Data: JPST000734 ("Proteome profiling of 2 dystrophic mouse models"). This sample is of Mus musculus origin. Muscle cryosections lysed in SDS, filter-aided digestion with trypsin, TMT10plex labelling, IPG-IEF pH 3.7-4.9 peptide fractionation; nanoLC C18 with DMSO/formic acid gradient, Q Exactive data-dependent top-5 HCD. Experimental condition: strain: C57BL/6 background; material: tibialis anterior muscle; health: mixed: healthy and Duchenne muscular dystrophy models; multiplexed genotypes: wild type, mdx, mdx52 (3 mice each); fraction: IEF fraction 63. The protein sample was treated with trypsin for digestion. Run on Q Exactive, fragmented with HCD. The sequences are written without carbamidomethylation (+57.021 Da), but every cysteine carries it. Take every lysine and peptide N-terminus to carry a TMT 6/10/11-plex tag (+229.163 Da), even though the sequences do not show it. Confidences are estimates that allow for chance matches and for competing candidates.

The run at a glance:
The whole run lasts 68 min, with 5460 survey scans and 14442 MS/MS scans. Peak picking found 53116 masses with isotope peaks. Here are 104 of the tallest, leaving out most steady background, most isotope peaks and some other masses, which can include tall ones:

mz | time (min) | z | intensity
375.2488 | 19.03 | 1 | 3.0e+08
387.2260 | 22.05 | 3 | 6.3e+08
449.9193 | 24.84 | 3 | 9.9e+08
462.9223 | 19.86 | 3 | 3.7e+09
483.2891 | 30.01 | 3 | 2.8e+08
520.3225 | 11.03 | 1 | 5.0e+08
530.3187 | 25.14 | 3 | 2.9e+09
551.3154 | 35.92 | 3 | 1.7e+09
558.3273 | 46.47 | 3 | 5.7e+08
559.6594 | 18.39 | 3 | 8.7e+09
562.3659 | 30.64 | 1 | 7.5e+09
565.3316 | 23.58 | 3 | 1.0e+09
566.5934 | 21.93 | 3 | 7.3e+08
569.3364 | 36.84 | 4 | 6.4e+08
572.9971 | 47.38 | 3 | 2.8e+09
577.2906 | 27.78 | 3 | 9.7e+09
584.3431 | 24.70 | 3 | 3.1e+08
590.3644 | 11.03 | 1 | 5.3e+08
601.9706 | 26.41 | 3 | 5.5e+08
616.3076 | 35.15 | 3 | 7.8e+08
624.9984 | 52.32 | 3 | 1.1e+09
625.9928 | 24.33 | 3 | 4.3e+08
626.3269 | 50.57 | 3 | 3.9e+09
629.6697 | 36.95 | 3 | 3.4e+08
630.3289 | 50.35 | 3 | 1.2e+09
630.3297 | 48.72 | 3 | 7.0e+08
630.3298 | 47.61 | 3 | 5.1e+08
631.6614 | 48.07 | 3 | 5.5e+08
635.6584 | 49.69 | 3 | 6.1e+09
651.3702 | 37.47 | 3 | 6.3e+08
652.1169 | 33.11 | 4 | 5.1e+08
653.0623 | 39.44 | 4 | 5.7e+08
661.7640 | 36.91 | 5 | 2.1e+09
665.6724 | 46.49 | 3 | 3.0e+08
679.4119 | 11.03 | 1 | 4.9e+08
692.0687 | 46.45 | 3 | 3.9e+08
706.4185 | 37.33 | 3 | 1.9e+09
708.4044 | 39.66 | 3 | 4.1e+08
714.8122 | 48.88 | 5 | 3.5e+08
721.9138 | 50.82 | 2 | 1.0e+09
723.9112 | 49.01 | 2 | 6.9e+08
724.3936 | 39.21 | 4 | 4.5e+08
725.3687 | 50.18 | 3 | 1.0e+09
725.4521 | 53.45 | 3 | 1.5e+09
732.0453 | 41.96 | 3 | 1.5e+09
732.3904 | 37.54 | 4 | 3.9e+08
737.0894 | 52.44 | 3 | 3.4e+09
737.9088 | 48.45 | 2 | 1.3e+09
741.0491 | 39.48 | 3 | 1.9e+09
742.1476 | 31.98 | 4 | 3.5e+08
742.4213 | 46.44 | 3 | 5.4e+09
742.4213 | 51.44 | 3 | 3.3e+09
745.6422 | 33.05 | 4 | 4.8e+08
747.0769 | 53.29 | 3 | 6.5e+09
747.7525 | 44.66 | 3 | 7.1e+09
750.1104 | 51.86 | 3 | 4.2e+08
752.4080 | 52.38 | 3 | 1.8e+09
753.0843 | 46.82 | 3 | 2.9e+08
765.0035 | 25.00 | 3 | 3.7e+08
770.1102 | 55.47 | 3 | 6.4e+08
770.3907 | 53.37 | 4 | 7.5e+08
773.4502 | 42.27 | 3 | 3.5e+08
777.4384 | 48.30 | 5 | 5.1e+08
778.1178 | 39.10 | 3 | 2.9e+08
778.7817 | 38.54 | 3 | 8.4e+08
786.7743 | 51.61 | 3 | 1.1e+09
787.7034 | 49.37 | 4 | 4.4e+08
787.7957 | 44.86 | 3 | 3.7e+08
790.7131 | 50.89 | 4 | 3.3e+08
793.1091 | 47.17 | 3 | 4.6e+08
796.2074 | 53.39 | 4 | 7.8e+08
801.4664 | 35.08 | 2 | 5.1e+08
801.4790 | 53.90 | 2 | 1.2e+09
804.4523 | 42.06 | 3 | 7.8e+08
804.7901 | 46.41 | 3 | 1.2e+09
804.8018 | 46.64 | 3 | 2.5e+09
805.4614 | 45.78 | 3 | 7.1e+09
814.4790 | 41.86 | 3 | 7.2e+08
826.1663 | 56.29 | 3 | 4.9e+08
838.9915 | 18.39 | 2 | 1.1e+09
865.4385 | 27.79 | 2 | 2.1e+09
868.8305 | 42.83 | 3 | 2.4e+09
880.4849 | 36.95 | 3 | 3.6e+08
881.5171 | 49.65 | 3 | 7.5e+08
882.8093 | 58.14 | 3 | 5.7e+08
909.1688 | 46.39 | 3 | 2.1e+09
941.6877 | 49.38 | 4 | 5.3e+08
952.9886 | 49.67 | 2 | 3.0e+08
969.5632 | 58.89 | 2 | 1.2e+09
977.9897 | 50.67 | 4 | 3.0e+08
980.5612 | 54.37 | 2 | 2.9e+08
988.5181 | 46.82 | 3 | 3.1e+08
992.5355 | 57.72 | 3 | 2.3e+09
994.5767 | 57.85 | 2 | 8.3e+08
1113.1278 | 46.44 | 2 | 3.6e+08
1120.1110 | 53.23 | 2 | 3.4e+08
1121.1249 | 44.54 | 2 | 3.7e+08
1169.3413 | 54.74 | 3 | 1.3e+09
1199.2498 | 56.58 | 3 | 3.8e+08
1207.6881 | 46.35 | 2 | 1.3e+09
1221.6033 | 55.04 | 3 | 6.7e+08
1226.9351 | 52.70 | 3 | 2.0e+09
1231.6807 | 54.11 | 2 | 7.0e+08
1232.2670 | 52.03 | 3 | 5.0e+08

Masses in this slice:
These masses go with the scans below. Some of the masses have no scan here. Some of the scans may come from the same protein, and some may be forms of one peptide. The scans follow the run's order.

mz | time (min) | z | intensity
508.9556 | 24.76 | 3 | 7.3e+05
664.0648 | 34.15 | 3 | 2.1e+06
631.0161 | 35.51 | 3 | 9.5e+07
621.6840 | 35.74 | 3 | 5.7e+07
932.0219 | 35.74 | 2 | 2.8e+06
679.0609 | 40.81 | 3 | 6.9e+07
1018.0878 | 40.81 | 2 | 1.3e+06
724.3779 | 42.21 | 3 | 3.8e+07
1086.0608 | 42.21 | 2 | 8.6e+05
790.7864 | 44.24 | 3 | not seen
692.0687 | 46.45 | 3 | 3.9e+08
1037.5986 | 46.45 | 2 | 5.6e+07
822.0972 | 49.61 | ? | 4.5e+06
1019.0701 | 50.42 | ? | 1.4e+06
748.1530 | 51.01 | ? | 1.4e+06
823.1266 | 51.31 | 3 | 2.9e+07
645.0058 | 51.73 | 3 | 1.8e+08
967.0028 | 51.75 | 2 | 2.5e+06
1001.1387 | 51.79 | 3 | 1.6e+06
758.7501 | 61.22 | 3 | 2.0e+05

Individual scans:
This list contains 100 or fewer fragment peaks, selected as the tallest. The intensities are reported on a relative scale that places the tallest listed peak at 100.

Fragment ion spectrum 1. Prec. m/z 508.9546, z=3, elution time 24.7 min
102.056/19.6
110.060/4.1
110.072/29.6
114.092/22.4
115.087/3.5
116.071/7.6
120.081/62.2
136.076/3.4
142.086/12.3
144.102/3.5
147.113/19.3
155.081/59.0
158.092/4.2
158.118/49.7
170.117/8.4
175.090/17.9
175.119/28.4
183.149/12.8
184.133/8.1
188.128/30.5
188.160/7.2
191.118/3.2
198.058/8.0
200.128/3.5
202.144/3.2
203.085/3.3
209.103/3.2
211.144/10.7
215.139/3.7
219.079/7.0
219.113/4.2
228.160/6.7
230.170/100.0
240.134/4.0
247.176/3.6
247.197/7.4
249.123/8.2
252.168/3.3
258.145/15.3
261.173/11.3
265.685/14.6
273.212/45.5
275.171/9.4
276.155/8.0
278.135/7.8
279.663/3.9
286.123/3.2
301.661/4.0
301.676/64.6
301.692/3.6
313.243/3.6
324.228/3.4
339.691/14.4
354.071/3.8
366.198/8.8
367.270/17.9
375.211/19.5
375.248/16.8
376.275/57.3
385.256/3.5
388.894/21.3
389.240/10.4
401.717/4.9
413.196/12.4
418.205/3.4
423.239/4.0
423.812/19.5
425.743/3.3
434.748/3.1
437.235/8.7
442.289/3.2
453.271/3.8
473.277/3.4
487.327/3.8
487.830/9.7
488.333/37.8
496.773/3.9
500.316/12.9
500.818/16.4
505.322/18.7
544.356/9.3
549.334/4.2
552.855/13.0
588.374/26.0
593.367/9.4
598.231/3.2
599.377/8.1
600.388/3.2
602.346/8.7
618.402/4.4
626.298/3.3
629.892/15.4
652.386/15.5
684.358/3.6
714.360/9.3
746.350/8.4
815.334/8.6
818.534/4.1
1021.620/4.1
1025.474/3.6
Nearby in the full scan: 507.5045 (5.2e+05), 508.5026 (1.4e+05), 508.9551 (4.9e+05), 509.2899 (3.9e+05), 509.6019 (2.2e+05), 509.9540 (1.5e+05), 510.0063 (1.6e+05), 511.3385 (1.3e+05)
Fragment assignments:
376.275: y1 +K
505.322: y2 +Q[+0.9840]
652.386: y3 +F
602.346: b3 +RTD
301.676: b3++
366.198: b4++ +E
401.717: b5++ +A
437.235: b6++ +A
714.360: b4-NH3
102.056: imm(E)
120.081: imm(F)
230.170: tag ion
Best hit: RTDEAAFQ[+0.9840]K
Estimated probability: 0.99

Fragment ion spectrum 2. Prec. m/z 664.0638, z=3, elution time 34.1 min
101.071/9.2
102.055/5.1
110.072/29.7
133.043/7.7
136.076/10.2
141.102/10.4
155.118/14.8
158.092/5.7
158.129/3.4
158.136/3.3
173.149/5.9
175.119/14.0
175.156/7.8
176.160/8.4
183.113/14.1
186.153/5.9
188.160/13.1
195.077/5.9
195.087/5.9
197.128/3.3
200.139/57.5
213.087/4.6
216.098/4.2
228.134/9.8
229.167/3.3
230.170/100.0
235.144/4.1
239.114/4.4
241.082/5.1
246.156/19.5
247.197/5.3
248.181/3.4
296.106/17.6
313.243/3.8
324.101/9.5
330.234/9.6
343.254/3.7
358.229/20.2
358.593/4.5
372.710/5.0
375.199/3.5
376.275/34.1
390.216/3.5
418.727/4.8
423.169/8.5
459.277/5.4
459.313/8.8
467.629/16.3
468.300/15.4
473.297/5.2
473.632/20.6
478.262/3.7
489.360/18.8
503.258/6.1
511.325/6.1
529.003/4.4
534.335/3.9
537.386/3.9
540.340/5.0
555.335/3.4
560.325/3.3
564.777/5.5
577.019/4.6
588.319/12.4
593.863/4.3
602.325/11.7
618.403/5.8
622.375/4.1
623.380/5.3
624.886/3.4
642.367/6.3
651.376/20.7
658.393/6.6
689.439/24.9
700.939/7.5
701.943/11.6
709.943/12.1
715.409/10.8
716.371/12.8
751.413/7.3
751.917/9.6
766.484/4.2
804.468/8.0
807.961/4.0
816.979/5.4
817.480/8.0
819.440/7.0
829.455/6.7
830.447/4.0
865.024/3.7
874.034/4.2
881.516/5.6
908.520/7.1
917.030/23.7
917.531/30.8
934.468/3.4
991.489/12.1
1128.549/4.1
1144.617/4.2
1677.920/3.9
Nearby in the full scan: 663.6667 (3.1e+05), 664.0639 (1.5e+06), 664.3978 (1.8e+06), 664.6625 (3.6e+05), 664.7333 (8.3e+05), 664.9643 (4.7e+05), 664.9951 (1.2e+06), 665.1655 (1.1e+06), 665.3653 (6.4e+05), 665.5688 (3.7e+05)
Fragment assignments:
376.275: y1 +K
489.360: y2 +L
618.403: y3 +E
689.439: y4 +A
804.468: y5 +D
701.943: y8++ +QLK
816.979: y10++ +TE
358.229: b1 +Q
459.277: b2 +T
588.319: b3 +E
716.371: b4 +Q
829.455: b5 +L
593.863: b6++ +K
651.376: b7++ +D
751.413: b9++ +AE
807.961: b10++ +L
642.367: b7-H2O++
330.234: a1
560.325: a3
658.393: prec-NH3+++
101.071: imm(Q)
102.055: imm(E)
230.170: tag ion
751.917: b9++ iso1
817.480: y10++ iso1
Best hit: QTEQLKDAELK
Estimated probability: 0.99

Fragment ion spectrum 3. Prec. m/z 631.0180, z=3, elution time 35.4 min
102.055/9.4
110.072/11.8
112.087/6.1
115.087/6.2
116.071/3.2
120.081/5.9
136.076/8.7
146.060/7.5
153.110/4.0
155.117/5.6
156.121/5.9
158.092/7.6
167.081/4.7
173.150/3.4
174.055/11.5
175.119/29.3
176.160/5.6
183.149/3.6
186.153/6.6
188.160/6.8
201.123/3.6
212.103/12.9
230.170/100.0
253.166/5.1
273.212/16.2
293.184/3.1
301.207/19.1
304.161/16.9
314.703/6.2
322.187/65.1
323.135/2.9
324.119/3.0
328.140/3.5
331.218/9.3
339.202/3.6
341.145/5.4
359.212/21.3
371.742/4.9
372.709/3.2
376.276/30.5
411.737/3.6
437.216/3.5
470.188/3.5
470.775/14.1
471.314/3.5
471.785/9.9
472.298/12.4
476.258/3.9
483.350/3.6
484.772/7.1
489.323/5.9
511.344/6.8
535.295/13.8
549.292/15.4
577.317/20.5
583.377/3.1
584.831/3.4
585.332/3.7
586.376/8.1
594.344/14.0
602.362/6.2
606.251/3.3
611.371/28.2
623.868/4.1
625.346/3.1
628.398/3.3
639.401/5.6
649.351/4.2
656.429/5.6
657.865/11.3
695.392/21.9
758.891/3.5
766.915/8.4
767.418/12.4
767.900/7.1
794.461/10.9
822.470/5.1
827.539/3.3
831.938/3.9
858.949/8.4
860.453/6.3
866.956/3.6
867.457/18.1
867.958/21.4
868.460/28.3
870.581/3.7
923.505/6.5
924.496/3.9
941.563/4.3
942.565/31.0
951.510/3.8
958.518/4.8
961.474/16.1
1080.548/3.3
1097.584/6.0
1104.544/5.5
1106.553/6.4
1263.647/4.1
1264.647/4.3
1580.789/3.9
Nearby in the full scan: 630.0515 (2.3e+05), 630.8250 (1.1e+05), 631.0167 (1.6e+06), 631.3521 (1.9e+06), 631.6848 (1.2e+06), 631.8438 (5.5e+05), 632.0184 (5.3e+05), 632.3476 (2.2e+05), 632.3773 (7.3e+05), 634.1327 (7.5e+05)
Fragment assignments:
376.276: y1 +K
594.344: y2 +W[+31.9898]
695.392: y3 +T
794.461: y4 +V
923.505: y5 +E
1263.647: y8 +PNE
766.915: y10++ +LR
359.212: b1 +E
472.298: b2 +L
628.398: b3 +R
314.703: b3++
484.772: b6++ +PNE
1097.584: b7 +E
549.292: b7++
649.351: b9++ +VT
577.317: y2-NH3
611.371: b3-NH3
822.470: b5-NH3
411.737: b5-NH3++
951.510: b6-NH3
476.258: b6-NH3++
1080.548: b7-NH3
331.218: a1
625.346: prec-NH3+++
323.135: PNE-H2O internal
341.145: PNE internal
470.188: PNEE internal
102.055: imm(E)
112.087: imm(R-NH3)
230.170: tag ion
767.418: y10++ iso1
1264.647: y8 iso1
Best hit: ELRPNEEVTW[+31.9898]K
Estimated probability: 0.90

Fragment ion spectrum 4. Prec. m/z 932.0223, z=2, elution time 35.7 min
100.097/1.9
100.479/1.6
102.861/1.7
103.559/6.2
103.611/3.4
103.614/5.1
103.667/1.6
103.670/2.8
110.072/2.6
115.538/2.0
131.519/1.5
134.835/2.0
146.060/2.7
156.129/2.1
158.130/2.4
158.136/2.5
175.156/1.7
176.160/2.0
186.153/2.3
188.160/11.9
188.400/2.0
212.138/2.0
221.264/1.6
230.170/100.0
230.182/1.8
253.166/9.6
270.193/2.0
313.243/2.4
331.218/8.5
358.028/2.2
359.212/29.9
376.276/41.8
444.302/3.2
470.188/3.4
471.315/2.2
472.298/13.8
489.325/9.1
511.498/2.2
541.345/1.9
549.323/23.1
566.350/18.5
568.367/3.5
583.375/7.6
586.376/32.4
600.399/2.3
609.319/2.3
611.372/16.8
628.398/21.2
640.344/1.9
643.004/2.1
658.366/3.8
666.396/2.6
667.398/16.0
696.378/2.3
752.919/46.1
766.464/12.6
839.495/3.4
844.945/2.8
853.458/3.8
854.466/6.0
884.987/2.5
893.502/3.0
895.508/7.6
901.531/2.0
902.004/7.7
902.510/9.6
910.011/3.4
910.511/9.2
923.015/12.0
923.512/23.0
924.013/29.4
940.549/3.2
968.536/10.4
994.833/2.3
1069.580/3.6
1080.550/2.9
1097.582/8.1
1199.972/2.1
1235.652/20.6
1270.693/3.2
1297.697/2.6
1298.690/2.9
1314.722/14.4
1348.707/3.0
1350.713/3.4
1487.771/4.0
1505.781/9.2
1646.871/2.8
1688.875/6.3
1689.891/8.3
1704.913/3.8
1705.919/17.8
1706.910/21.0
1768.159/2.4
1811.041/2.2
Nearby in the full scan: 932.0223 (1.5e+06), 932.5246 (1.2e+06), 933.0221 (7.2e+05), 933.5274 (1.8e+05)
Relative to scan 3, this peptide measures about 28.00 Da lighter. Recurring here: that scan's b1, b2, b3, b7 and y1. Moved by the same mass: that scan's y2 to 566.350, y3 to 667.398, y4 to 766.464, y5 to 895.508, y8 to 1235.652.
Fragment assignments:
376.276: y1 +K
566.350: y2 +W[+3.9949]
667.398: y3 +T
766.464: y4 +V
895.508: y5 +E
1235.652: y8 +PNE
696.378: y9++ +R
752.919: y10++ +L
359.212: b1 +E
472.298: b2 +L
628.398: b3 +R
839.495: b5 +PN
968.536: b6 +E
1097.582: b7 +E
1297.697: b9 +VT
1487.771: b10 +W[+3.9949]
549.323: y2-NH3
609.319: y8-H2O++
611.372: b3-NH3
1080.550: b7-NH3
640.344: b9-H2O++
331.218: a1
444.302: a2
600.399: a3
1069.580: a7
923.015: prec-H2O++
923.512: prec-NH3++
270.193: LR internal
470.188: PNEE internal
230.170: tag ion
924.013: prec-NH3++ iso1
1298.690: b9 iso1
Best hit: ELRPNEEVTW[+3.9949]K
Estimated probability: 0.90

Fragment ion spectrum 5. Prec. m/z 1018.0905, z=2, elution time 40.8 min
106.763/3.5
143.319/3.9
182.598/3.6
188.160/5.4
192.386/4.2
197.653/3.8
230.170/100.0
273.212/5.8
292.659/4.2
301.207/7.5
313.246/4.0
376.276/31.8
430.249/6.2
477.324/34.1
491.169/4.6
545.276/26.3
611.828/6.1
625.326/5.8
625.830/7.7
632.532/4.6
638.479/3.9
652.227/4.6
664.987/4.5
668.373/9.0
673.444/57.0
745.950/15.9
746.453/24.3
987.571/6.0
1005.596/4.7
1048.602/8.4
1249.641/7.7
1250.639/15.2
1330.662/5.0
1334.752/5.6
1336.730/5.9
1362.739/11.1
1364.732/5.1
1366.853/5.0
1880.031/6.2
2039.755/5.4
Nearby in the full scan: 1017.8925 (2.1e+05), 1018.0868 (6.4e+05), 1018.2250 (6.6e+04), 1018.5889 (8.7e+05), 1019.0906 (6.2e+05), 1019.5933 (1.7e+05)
Fragment assignments:
376.276: y1 +K
477.324: y2 +T
673.444: y4 +PV
745.950: y8++
301.207: b1 +A
430.249: b2 +E
545.276: b3 +D
1249.641: b6 +KEW[+31.9898]
625.326: b6++
1362.739: b7 +I
987.571: y6-NH3
273.212: a1
230.170: tag ion
625.830: b6++ iso1
746.453: y8++ iso1
Best hit: AEDKEW[+31.9898]IPVTK
Estimated probability: 0.90

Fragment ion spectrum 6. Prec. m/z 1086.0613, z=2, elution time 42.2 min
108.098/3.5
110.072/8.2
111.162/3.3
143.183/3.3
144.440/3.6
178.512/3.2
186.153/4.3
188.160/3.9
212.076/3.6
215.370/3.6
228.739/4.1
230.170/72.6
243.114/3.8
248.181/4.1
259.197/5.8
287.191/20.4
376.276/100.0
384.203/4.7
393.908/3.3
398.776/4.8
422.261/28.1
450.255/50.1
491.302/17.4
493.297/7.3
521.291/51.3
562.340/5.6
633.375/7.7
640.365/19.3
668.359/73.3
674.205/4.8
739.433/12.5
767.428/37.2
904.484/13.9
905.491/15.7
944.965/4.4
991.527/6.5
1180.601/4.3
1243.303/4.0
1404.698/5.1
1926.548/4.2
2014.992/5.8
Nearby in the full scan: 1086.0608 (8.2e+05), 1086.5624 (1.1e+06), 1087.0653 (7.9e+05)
Fragment assignments:
376.276: y1 +K
491.302: y2 +D
562.340: y3 +A
633.375: y4 +A
991.527: y7 +TQE
1404.698: y10 +HFE
287.191: b1 +G
450.255: b2 +Y
521.291: b3 +A
668.359: b4 +F
767.428: b5 +V
904.484: b6 +H
1180.601: b8 +FE
259.197: a1
422.261: a2
493.297: a3
640.365: a4
739.433: a5
384.203: FVH internal
110.072: imm(H)
230.170: tag ion
905.491: b6 iso1
Best hit: GYAFVHFETQEAADK
Estimated probability: 0.99

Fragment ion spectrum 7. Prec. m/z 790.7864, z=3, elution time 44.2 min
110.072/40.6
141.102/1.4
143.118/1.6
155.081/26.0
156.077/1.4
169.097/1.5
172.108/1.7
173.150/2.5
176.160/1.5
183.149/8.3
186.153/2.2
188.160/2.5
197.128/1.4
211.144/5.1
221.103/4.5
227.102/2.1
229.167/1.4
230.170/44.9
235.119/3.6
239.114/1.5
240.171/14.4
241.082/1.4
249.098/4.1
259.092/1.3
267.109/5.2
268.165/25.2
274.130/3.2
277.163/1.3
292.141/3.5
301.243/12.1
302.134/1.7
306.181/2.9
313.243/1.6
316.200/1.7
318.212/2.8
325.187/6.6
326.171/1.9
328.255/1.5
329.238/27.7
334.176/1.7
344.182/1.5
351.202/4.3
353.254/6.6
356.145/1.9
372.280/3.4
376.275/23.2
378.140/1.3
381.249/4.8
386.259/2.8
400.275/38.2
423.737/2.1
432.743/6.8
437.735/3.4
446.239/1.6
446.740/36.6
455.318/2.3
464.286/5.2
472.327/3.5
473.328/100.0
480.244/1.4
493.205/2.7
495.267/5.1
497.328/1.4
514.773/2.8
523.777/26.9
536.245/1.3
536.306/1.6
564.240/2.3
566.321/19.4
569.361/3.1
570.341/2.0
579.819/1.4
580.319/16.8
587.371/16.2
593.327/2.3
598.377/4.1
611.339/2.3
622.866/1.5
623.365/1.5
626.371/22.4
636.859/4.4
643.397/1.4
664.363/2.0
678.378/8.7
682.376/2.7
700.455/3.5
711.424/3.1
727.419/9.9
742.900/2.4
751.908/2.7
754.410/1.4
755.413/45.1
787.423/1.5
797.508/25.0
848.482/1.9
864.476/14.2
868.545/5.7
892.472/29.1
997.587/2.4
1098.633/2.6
Fragment assignments:
376.275: y1 +K
473.328: y2 +P
587.371: y3 +N
700.455: y4 +L
797.508: y5 +P
868.545: y6 +A
997.587: y7 +E
1098.633: y8 +T
329.238: b1 +V
400.275: b2 +A
497.328: b3 +P
626.371: b4 +E
755.413: b5 +E
892.472: b6 +H
446.740: b6++
495.267: b7++ +P
523.777: b8++ +G
580.319: b9++ +L
636.859: b10++ +L
751.908: b12++ +TE
787.423: b13++ +A
455.318: y2-H2O
569.361: y3-H2O
570.341: y3-NH3
864.476: y14-NH3++
437.735: b6-H2O++
514.773: b8-H2O++
678.378: b11-H2O++
742.900: b12-H2O++
301.243: a1
372.280: a2
598.377: a4
727.419: a5
141.102: AP-CO internal
155.081: PG internal
169.097: AP internal
183.149: PL-CO internal
211.144: PL internal
227.102: PE internal
235.119: HP internal
239.114: EH-CO internal
241.082: EE-H2O internal
249.098: EH-H2O internal
259.092: EE internal
267.109: EH internal
268.165: PGL internal
292.141: HPG internal
302.134: TEA internal
325.187: PLN internal
326.171: LTE-H2O internal
344.182: LTE internal
356.145: PEE internal
381.249: PGLL internal
493.205: PEEH internal
611.339: PGLLTE internal
110.072: imm(H)
230.170: tag ion
Best hit: VAPEEHPGLLTEAPLNPK
Estimated probability: 0.75

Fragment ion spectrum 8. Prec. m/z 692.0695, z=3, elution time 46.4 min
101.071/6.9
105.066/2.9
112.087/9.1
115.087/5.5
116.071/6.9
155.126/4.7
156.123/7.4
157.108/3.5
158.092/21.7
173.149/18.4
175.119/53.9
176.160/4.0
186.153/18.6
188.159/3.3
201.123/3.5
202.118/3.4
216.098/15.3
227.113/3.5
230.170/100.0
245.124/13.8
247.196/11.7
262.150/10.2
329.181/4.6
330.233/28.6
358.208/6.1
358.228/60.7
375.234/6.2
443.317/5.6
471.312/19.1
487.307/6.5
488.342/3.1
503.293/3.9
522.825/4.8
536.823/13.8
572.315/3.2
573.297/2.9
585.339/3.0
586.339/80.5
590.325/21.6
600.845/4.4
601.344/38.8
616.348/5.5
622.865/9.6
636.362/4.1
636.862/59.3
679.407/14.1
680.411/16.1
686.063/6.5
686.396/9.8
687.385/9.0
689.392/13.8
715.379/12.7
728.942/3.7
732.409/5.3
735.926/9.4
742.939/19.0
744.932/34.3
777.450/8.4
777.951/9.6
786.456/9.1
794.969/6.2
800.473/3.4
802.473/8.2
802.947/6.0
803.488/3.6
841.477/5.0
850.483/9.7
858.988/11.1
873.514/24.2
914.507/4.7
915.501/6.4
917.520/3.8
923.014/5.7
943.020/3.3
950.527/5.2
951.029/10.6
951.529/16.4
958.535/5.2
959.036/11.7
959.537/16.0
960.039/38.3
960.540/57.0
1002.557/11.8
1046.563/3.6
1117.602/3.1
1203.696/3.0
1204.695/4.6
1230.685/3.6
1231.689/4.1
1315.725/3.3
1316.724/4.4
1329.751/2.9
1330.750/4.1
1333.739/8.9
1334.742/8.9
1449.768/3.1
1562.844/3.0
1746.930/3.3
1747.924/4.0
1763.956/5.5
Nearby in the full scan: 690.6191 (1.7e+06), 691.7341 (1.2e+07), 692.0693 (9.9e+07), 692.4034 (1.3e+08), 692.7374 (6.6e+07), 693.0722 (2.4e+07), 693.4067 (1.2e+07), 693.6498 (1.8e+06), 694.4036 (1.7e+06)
Fragment assignments:
175.119: y1 +R
262.150: y2 +S
375.234: y3 +L
503.293: y4 +Q
590.325: y5 +S
689.392: y6 +V
802.473: y7 +L
873.514: y8 +A
1002.557: y9 +E
680.411: y10++ +K
744.932: y11++ +E
858.988: y13++ +LD
358.228: b1 +Q
471.312: b2 +L
586.339: b3 +D
715.379: b4 +E
536.823: b5++ +K
601.344: b6++ +E
636.862: b7++ +A
742.939: b9++ +LV
786.456: b10++ +S
850.483: b11++ +Q
157.108: y1-H2O
158.092: y1-NH3
245.124: y2-NH3
358.208: y3-NH3
572.315: y5-H2O
573.297: y5-NH3
735.926: y11-H2O++
777.450: b10-H2O++
841.477: b11-H2O++
330.233: a1
443.317: a2
687.385: a4
686.063: prec-H2O+++
686.396: prec-NH3+++
201.123: LS internal
216.098: SQ internal
329.181: SQL internal
487.307: EK internal
616.348: EKE internal
101.071: imm(Q)
112.087: imm(R-NH3)
230.170: tag ion
777.951: b10-H2O++ iso1
Best hit: QLDEKEALVSQLSR
Estimated probability: 0.99

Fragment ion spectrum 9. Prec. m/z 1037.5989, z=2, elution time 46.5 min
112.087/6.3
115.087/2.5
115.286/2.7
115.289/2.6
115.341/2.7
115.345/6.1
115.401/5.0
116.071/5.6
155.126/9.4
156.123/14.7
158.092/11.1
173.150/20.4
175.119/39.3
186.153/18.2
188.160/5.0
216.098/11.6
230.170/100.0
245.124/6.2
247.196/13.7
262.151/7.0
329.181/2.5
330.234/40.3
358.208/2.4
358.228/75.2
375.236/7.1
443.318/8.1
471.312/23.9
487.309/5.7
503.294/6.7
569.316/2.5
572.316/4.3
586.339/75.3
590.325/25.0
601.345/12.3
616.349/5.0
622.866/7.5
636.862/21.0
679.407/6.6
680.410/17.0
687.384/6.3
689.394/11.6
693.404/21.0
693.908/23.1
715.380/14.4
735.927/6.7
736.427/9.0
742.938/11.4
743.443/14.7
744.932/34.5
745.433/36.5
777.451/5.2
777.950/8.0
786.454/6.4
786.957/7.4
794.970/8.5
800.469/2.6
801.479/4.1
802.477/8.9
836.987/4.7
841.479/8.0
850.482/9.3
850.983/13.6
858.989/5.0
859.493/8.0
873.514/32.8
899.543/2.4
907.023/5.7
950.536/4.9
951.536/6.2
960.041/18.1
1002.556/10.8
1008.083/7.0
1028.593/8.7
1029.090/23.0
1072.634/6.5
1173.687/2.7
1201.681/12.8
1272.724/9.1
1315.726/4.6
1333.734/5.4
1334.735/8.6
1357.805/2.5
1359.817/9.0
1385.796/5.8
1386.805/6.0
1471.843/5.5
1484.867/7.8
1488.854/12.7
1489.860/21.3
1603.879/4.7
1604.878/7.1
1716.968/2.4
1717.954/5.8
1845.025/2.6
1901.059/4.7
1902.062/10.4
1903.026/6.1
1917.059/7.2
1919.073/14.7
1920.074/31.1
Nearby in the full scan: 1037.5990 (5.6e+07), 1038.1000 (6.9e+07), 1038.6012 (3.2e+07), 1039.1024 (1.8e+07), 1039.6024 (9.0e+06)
Same neutral mass as scan 8, at another charge and at about the same time. Recurring here: scan 8's y5, y6, y7, y8, y9, y10++, y11++ and y13++.
Fragment assignments:
175.119: y1 +R
262.151: y2 +S
375.236: y3 +L
503.294: y4 +Q
590.325: y5 +S
689.394: y6 +V
802.477: y7 +L
873.514: y8 +A
1002.556: y9 +E
1359.817: y10 +K
680.410: y10++
1488.854: y11 +E
744.932: y11++
1603.879: y12 +D
1716.968: y13 +L
858.989: y13++
358.228: b1 +Q
471.312: b2 +L
586.339: b3 +D
715.380: b4 +E
1072.634: b5 +K
1201.681: b6 +E
1272.724: b7 +A
636.862: b7++
1385.796: b8 +L
693.404: b8++
1484.867: b9 +V
742.938: b9++
786.454: b10++ +S
850.482: b11++ +Q
907.023: b12++ +L
950.536: b13++ +S
158.092: y1-NH3
245.124: y2-NH3
358.208: y3-NH3
572.316: y5-H2O
735.927: y11-H2O++
569.316: b3-NH3
777.451: b10-H2O++
841.479: b11-H2O++
330.234: a1
443.318: a2
687.384: a4
1173.687: a6
1357.805: a8
1028.593: prec-H2O++
1029.090: prec-NH3++
216.098: SQ internal
329.181: SQL internal
487.309: EK internal
616.349: EKE internal
112.087: imm(R-NH3)
230.170: tag ion
693.908: b8++ iso1
736.427: y11-H2O++ iso1
743.443: b9++ iso1
745.433: y11++ iso1
777.950: b10-H2O++ iso1
786.957: b10++ iso1
850.983: b11++ iso1
859.493: y13++ iso1
1386.805: b8 iso1
1489.860: y11 iso1
1604.878: y12 iso1
Best hit: QLDEKEALVSQLSR
Estimated probability: 0.99

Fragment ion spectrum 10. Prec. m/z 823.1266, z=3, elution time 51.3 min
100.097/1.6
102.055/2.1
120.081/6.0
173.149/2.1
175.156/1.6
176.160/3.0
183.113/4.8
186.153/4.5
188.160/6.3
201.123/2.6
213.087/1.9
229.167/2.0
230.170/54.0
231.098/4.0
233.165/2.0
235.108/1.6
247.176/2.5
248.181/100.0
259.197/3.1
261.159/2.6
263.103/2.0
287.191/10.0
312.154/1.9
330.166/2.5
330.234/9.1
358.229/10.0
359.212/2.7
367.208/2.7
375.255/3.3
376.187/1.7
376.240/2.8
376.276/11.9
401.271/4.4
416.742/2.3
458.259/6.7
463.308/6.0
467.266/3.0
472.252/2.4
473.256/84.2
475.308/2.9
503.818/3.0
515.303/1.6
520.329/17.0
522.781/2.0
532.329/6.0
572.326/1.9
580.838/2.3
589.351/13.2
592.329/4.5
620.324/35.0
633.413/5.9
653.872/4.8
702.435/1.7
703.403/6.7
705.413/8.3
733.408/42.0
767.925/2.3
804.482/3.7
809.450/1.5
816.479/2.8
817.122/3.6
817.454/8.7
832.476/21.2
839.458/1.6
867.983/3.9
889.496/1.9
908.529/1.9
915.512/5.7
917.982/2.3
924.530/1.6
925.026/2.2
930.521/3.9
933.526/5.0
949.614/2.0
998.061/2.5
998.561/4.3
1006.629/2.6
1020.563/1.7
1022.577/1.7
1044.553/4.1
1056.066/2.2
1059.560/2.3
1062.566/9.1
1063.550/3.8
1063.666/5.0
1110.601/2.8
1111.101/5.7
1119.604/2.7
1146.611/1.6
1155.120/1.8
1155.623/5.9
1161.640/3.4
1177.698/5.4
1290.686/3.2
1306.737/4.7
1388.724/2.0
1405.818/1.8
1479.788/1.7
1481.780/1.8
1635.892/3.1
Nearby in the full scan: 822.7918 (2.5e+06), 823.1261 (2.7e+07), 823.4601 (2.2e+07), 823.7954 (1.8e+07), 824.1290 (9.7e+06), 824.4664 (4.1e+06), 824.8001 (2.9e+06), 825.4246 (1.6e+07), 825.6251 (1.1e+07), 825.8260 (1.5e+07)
Fragment assignments:
376.276: y1 +K
767.925: y11++
998.061: y15++
359.212: b1 +E
473.256: b2 +N
572.326: b3 +V
933.526: b6 +VVY
817.454: b12++
867.983: b13++ +T
915.512: b6-H2O
817.122: prec-H2O+++
102.055: imm(E)
230.170: tag ion
998.561: y15++ iso1
Best hit: ENVVVYRLITCGTVEEK
Estimated probability: 0.90

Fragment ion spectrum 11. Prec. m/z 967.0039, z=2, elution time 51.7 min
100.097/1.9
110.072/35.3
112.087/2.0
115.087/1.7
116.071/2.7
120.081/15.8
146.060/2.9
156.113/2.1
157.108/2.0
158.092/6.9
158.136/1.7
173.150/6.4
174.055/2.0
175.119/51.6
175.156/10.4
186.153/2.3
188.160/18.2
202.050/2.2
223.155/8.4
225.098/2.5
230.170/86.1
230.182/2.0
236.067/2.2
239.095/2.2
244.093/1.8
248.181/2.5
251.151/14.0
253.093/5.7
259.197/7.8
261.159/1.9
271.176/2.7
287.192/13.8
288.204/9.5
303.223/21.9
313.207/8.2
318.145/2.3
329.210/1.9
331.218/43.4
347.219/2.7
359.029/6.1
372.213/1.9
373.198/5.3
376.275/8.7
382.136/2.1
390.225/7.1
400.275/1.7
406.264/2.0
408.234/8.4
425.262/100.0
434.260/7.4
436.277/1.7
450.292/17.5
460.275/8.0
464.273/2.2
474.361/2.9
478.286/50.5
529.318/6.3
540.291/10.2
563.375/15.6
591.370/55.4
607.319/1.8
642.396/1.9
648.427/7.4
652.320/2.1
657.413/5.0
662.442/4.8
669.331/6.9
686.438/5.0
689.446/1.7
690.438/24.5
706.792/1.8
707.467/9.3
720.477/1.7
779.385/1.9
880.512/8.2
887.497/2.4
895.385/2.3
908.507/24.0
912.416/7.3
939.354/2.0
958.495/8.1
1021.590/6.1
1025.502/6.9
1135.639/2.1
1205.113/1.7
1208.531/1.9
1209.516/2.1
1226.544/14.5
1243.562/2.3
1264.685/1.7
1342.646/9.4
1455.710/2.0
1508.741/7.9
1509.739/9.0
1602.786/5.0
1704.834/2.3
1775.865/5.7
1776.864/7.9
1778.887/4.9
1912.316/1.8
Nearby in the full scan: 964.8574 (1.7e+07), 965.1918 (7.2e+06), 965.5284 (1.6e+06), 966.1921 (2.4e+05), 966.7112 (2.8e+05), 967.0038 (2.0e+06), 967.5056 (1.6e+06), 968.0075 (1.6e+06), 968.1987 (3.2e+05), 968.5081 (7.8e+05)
Fragment assignments:
175.119: y1 +R
288.204: y2 +L
425.262: y3 +H
540.291: y4 +D
669.331: y5 +E
912.416: y7 +NE
1025.502: y8 +I
1243.562: y9 +W[+31.9898]
1342.646: y10 +V
1455.710: y11 +L
1602.786: y12 +F
331.218: b1 +T
478.286: b2 +F
591.370: b3 +L
690.438: b4 +V
908.507: b5 +W[+31.9898]
1021.590: b6 +I
1135.639: b7 +N
1264.685: b8 +E
1508.741: b10 +ED
157.108: y1-H2O
158.092: y1-NH3
271.176: y2-NH3
408.234: y3-NH3
895.385: y7-NH3
1226.544: y9-NH3
460.275: b2-H2O
303.223: a1
450.292: a2
563.375: a3
662.442: a4
880.512: a5
958.495: prec-NH3++
223.155: HL-CO internal
225.098: DH-CO internal
244.093: NE internal
251.151: HL internal
253.093: DH internal
261.159: FL internal
318.145: VW[+31.9898] internal
382.136: EDH internal
110.072: imm(H)
112.087: imm(R-NH3)
120.081: imm(F)
230.170: tag ion
1509.739: b10 iso1
Best hit: TFLVW[+31.9898]INEEDHLR
Estimated probability: 0.90

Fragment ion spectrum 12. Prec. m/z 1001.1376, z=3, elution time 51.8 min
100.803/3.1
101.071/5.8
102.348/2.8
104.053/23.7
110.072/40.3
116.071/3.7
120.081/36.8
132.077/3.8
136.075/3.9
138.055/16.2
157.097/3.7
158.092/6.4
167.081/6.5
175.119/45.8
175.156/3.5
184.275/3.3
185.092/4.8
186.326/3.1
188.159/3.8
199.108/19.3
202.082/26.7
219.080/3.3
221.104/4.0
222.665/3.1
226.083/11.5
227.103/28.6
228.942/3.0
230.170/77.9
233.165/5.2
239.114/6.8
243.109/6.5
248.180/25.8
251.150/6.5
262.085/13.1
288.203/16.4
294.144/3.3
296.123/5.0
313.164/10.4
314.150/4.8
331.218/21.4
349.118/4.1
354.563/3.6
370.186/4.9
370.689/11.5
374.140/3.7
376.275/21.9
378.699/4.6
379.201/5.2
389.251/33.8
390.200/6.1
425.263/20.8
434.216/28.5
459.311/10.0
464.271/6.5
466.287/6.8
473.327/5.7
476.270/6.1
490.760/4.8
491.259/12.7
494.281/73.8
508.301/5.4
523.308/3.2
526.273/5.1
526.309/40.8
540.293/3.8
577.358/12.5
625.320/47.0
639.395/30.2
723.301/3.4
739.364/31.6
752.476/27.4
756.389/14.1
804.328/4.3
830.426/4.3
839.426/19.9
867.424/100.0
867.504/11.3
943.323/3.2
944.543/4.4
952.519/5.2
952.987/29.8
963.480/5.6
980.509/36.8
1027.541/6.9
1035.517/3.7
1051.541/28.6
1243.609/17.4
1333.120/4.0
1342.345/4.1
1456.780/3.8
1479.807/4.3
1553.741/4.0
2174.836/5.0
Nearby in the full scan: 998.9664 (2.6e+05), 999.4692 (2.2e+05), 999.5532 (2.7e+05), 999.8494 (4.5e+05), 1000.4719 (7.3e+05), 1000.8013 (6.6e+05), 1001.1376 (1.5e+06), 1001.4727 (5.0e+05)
Fragment assignments:
175.119: y1 +R
288.203: y2 +L
389.251: y3 +T
526.309: y4 +H
639.395: y5 +L
752.476: y6 +I
867.504: y7 +D
1027.541: y8 +C
1243.609: y10 +SE
331.218: b1 +T
494.281: b2 +Y
625.320: b3 +M
739.364: b4 +N
867.424: b5 +Q
980.509: b6 +L
1051.541: b7 +A
158.092: y1-NH3
508.301: y4-H2O
476.270: b2-H2O
963.480: b6-NH3
466.287: a2
839.426: a5
157.097: SP-CO internal
167.081: SP-H2O internal
185.092: SP internal
199.108: PE-CO internal
202.082: NS internal
221.104: HT-H2O internal
227.103: PE internal
239.114: HT internal
243.109: NQ internal
251.150: LH internal
374.140: PEM[+15.9949] internal
101.071: imm(Q)
104.053: imm(M)
110.072: imm(H)
136.075: imm(Y)
230.170: tag ion
Best hit: TYMNQLAMNSPEM[+15.9949]SECDILHTLR via the M+2 peak
Estimated probability: 0.50
Other possibilities: TYMNQLAM[+15.9949]NSPEMSECDILHTLR via the M+2 peak (0.45)
The site of the modification is ambiguous.

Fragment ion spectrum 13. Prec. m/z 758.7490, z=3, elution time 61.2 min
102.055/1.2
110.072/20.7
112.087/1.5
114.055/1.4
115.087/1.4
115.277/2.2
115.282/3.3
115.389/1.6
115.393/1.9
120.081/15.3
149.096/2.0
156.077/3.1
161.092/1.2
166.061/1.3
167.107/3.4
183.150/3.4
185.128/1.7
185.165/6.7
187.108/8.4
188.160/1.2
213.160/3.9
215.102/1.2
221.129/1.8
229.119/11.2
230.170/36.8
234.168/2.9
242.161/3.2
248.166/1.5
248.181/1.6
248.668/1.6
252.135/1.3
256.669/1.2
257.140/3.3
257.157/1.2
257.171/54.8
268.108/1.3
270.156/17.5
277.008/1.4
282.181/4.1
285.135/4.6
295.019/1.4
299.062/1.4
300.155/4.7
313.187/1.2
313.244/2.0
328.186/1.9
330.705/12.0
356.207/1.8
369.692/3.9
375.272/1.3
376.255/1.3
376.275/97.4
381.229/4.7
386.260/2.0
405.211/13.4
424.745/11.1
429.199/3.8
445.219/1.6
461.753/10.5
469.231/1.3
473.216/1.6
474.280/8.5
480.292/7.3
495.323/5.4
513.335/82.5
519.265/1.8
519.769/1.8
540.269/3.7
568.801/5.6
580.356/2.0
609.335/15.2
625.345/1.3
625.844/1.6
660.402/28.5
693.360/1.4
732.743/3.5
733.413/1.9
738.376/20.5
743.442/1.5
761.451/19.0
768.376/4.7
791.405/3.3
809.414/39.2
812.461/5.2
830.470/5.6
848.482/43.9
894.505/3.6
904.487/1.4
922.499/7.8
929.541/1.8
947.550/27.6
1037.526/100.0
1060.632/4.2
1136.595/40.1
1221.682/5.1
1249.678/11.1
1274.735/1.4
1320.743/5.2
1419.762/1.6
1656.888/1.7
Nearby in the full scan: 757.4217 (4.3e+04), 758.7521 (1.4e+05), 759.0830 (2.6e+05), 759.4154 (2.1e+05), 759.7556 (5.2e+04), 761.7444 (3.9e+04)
Fragment assignments: nothing assigned
Best hit: unknown

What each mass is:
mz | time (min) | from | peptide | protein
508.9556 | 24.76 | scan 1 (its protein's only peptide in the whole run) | RTDEAAFQ[+0.9840]K | S100a4 (rests on one peptide)
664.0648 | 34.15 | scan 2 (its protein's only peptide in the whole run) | QTEQLKDAELK | Cep85 (rests on one peptide)
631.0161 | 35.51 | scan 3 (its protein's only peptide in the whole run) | ELRPNEEVTW[+31.9898]K | Ndufb1 (rests on one peptide)
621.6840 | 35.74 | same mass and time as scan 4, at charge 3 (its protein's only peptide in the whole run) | ELRPNEEVTW[+3.9949]K | Ndufb1 (rests on one peptide)
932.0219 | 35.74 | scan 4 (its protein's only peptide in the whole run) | ELRPNEEVTW[+3.9949]K | Ndufb1 (rests on one peptide)
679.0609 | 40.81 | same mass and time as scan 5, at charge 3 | AEDKEW[+31.9898]IPVTK | Rps2
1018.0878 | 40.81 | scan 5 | AEDKEW[+31.9898]IPVTK | Rps2
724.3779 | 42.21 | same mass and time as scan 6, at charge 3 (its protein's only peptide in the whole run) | GYAFVHFETQEAADK | Pabpc4 (rests on one peptide)
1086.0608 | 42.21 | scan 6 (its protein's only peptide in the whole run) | GYAFVHFETQEAADK | Pabpc4 (rests on one peptide)
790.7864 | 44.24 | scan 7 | VAPEEHPGLLTEAPLNPK (uncertain) | -
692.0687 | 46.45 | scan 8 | QLDEKEALVSQLSR | Myh2
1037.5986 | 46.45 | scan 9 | QLDEKEALVSQLSR | Myh2
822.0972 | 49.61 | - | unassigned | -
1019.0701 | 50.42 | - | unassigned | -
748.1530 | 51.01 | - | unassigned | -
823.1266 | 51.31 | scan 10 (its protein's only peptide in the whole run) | ENVVVYRLITCGTVEEK | Ercc6l (rests on one peptide)
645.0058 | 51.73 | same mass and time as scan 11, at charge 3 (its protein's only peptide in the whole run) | TFLVW[+31.9898]INEEDHLR | Ckb (rests on one peptide)
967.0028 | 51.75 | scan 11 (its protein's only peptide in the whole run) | TFLVW[+31.9898]INEEDHLR | Ckb (rests on one peptide)
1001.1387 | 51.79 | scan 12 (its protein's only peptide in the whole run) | TYMNQLAMNSPEM[+15.9949]SECDILHTLR via the M+2 peak (site uncertain) | Ubr4 (rests on one peptide)
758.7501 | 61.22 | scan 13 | unassigned | -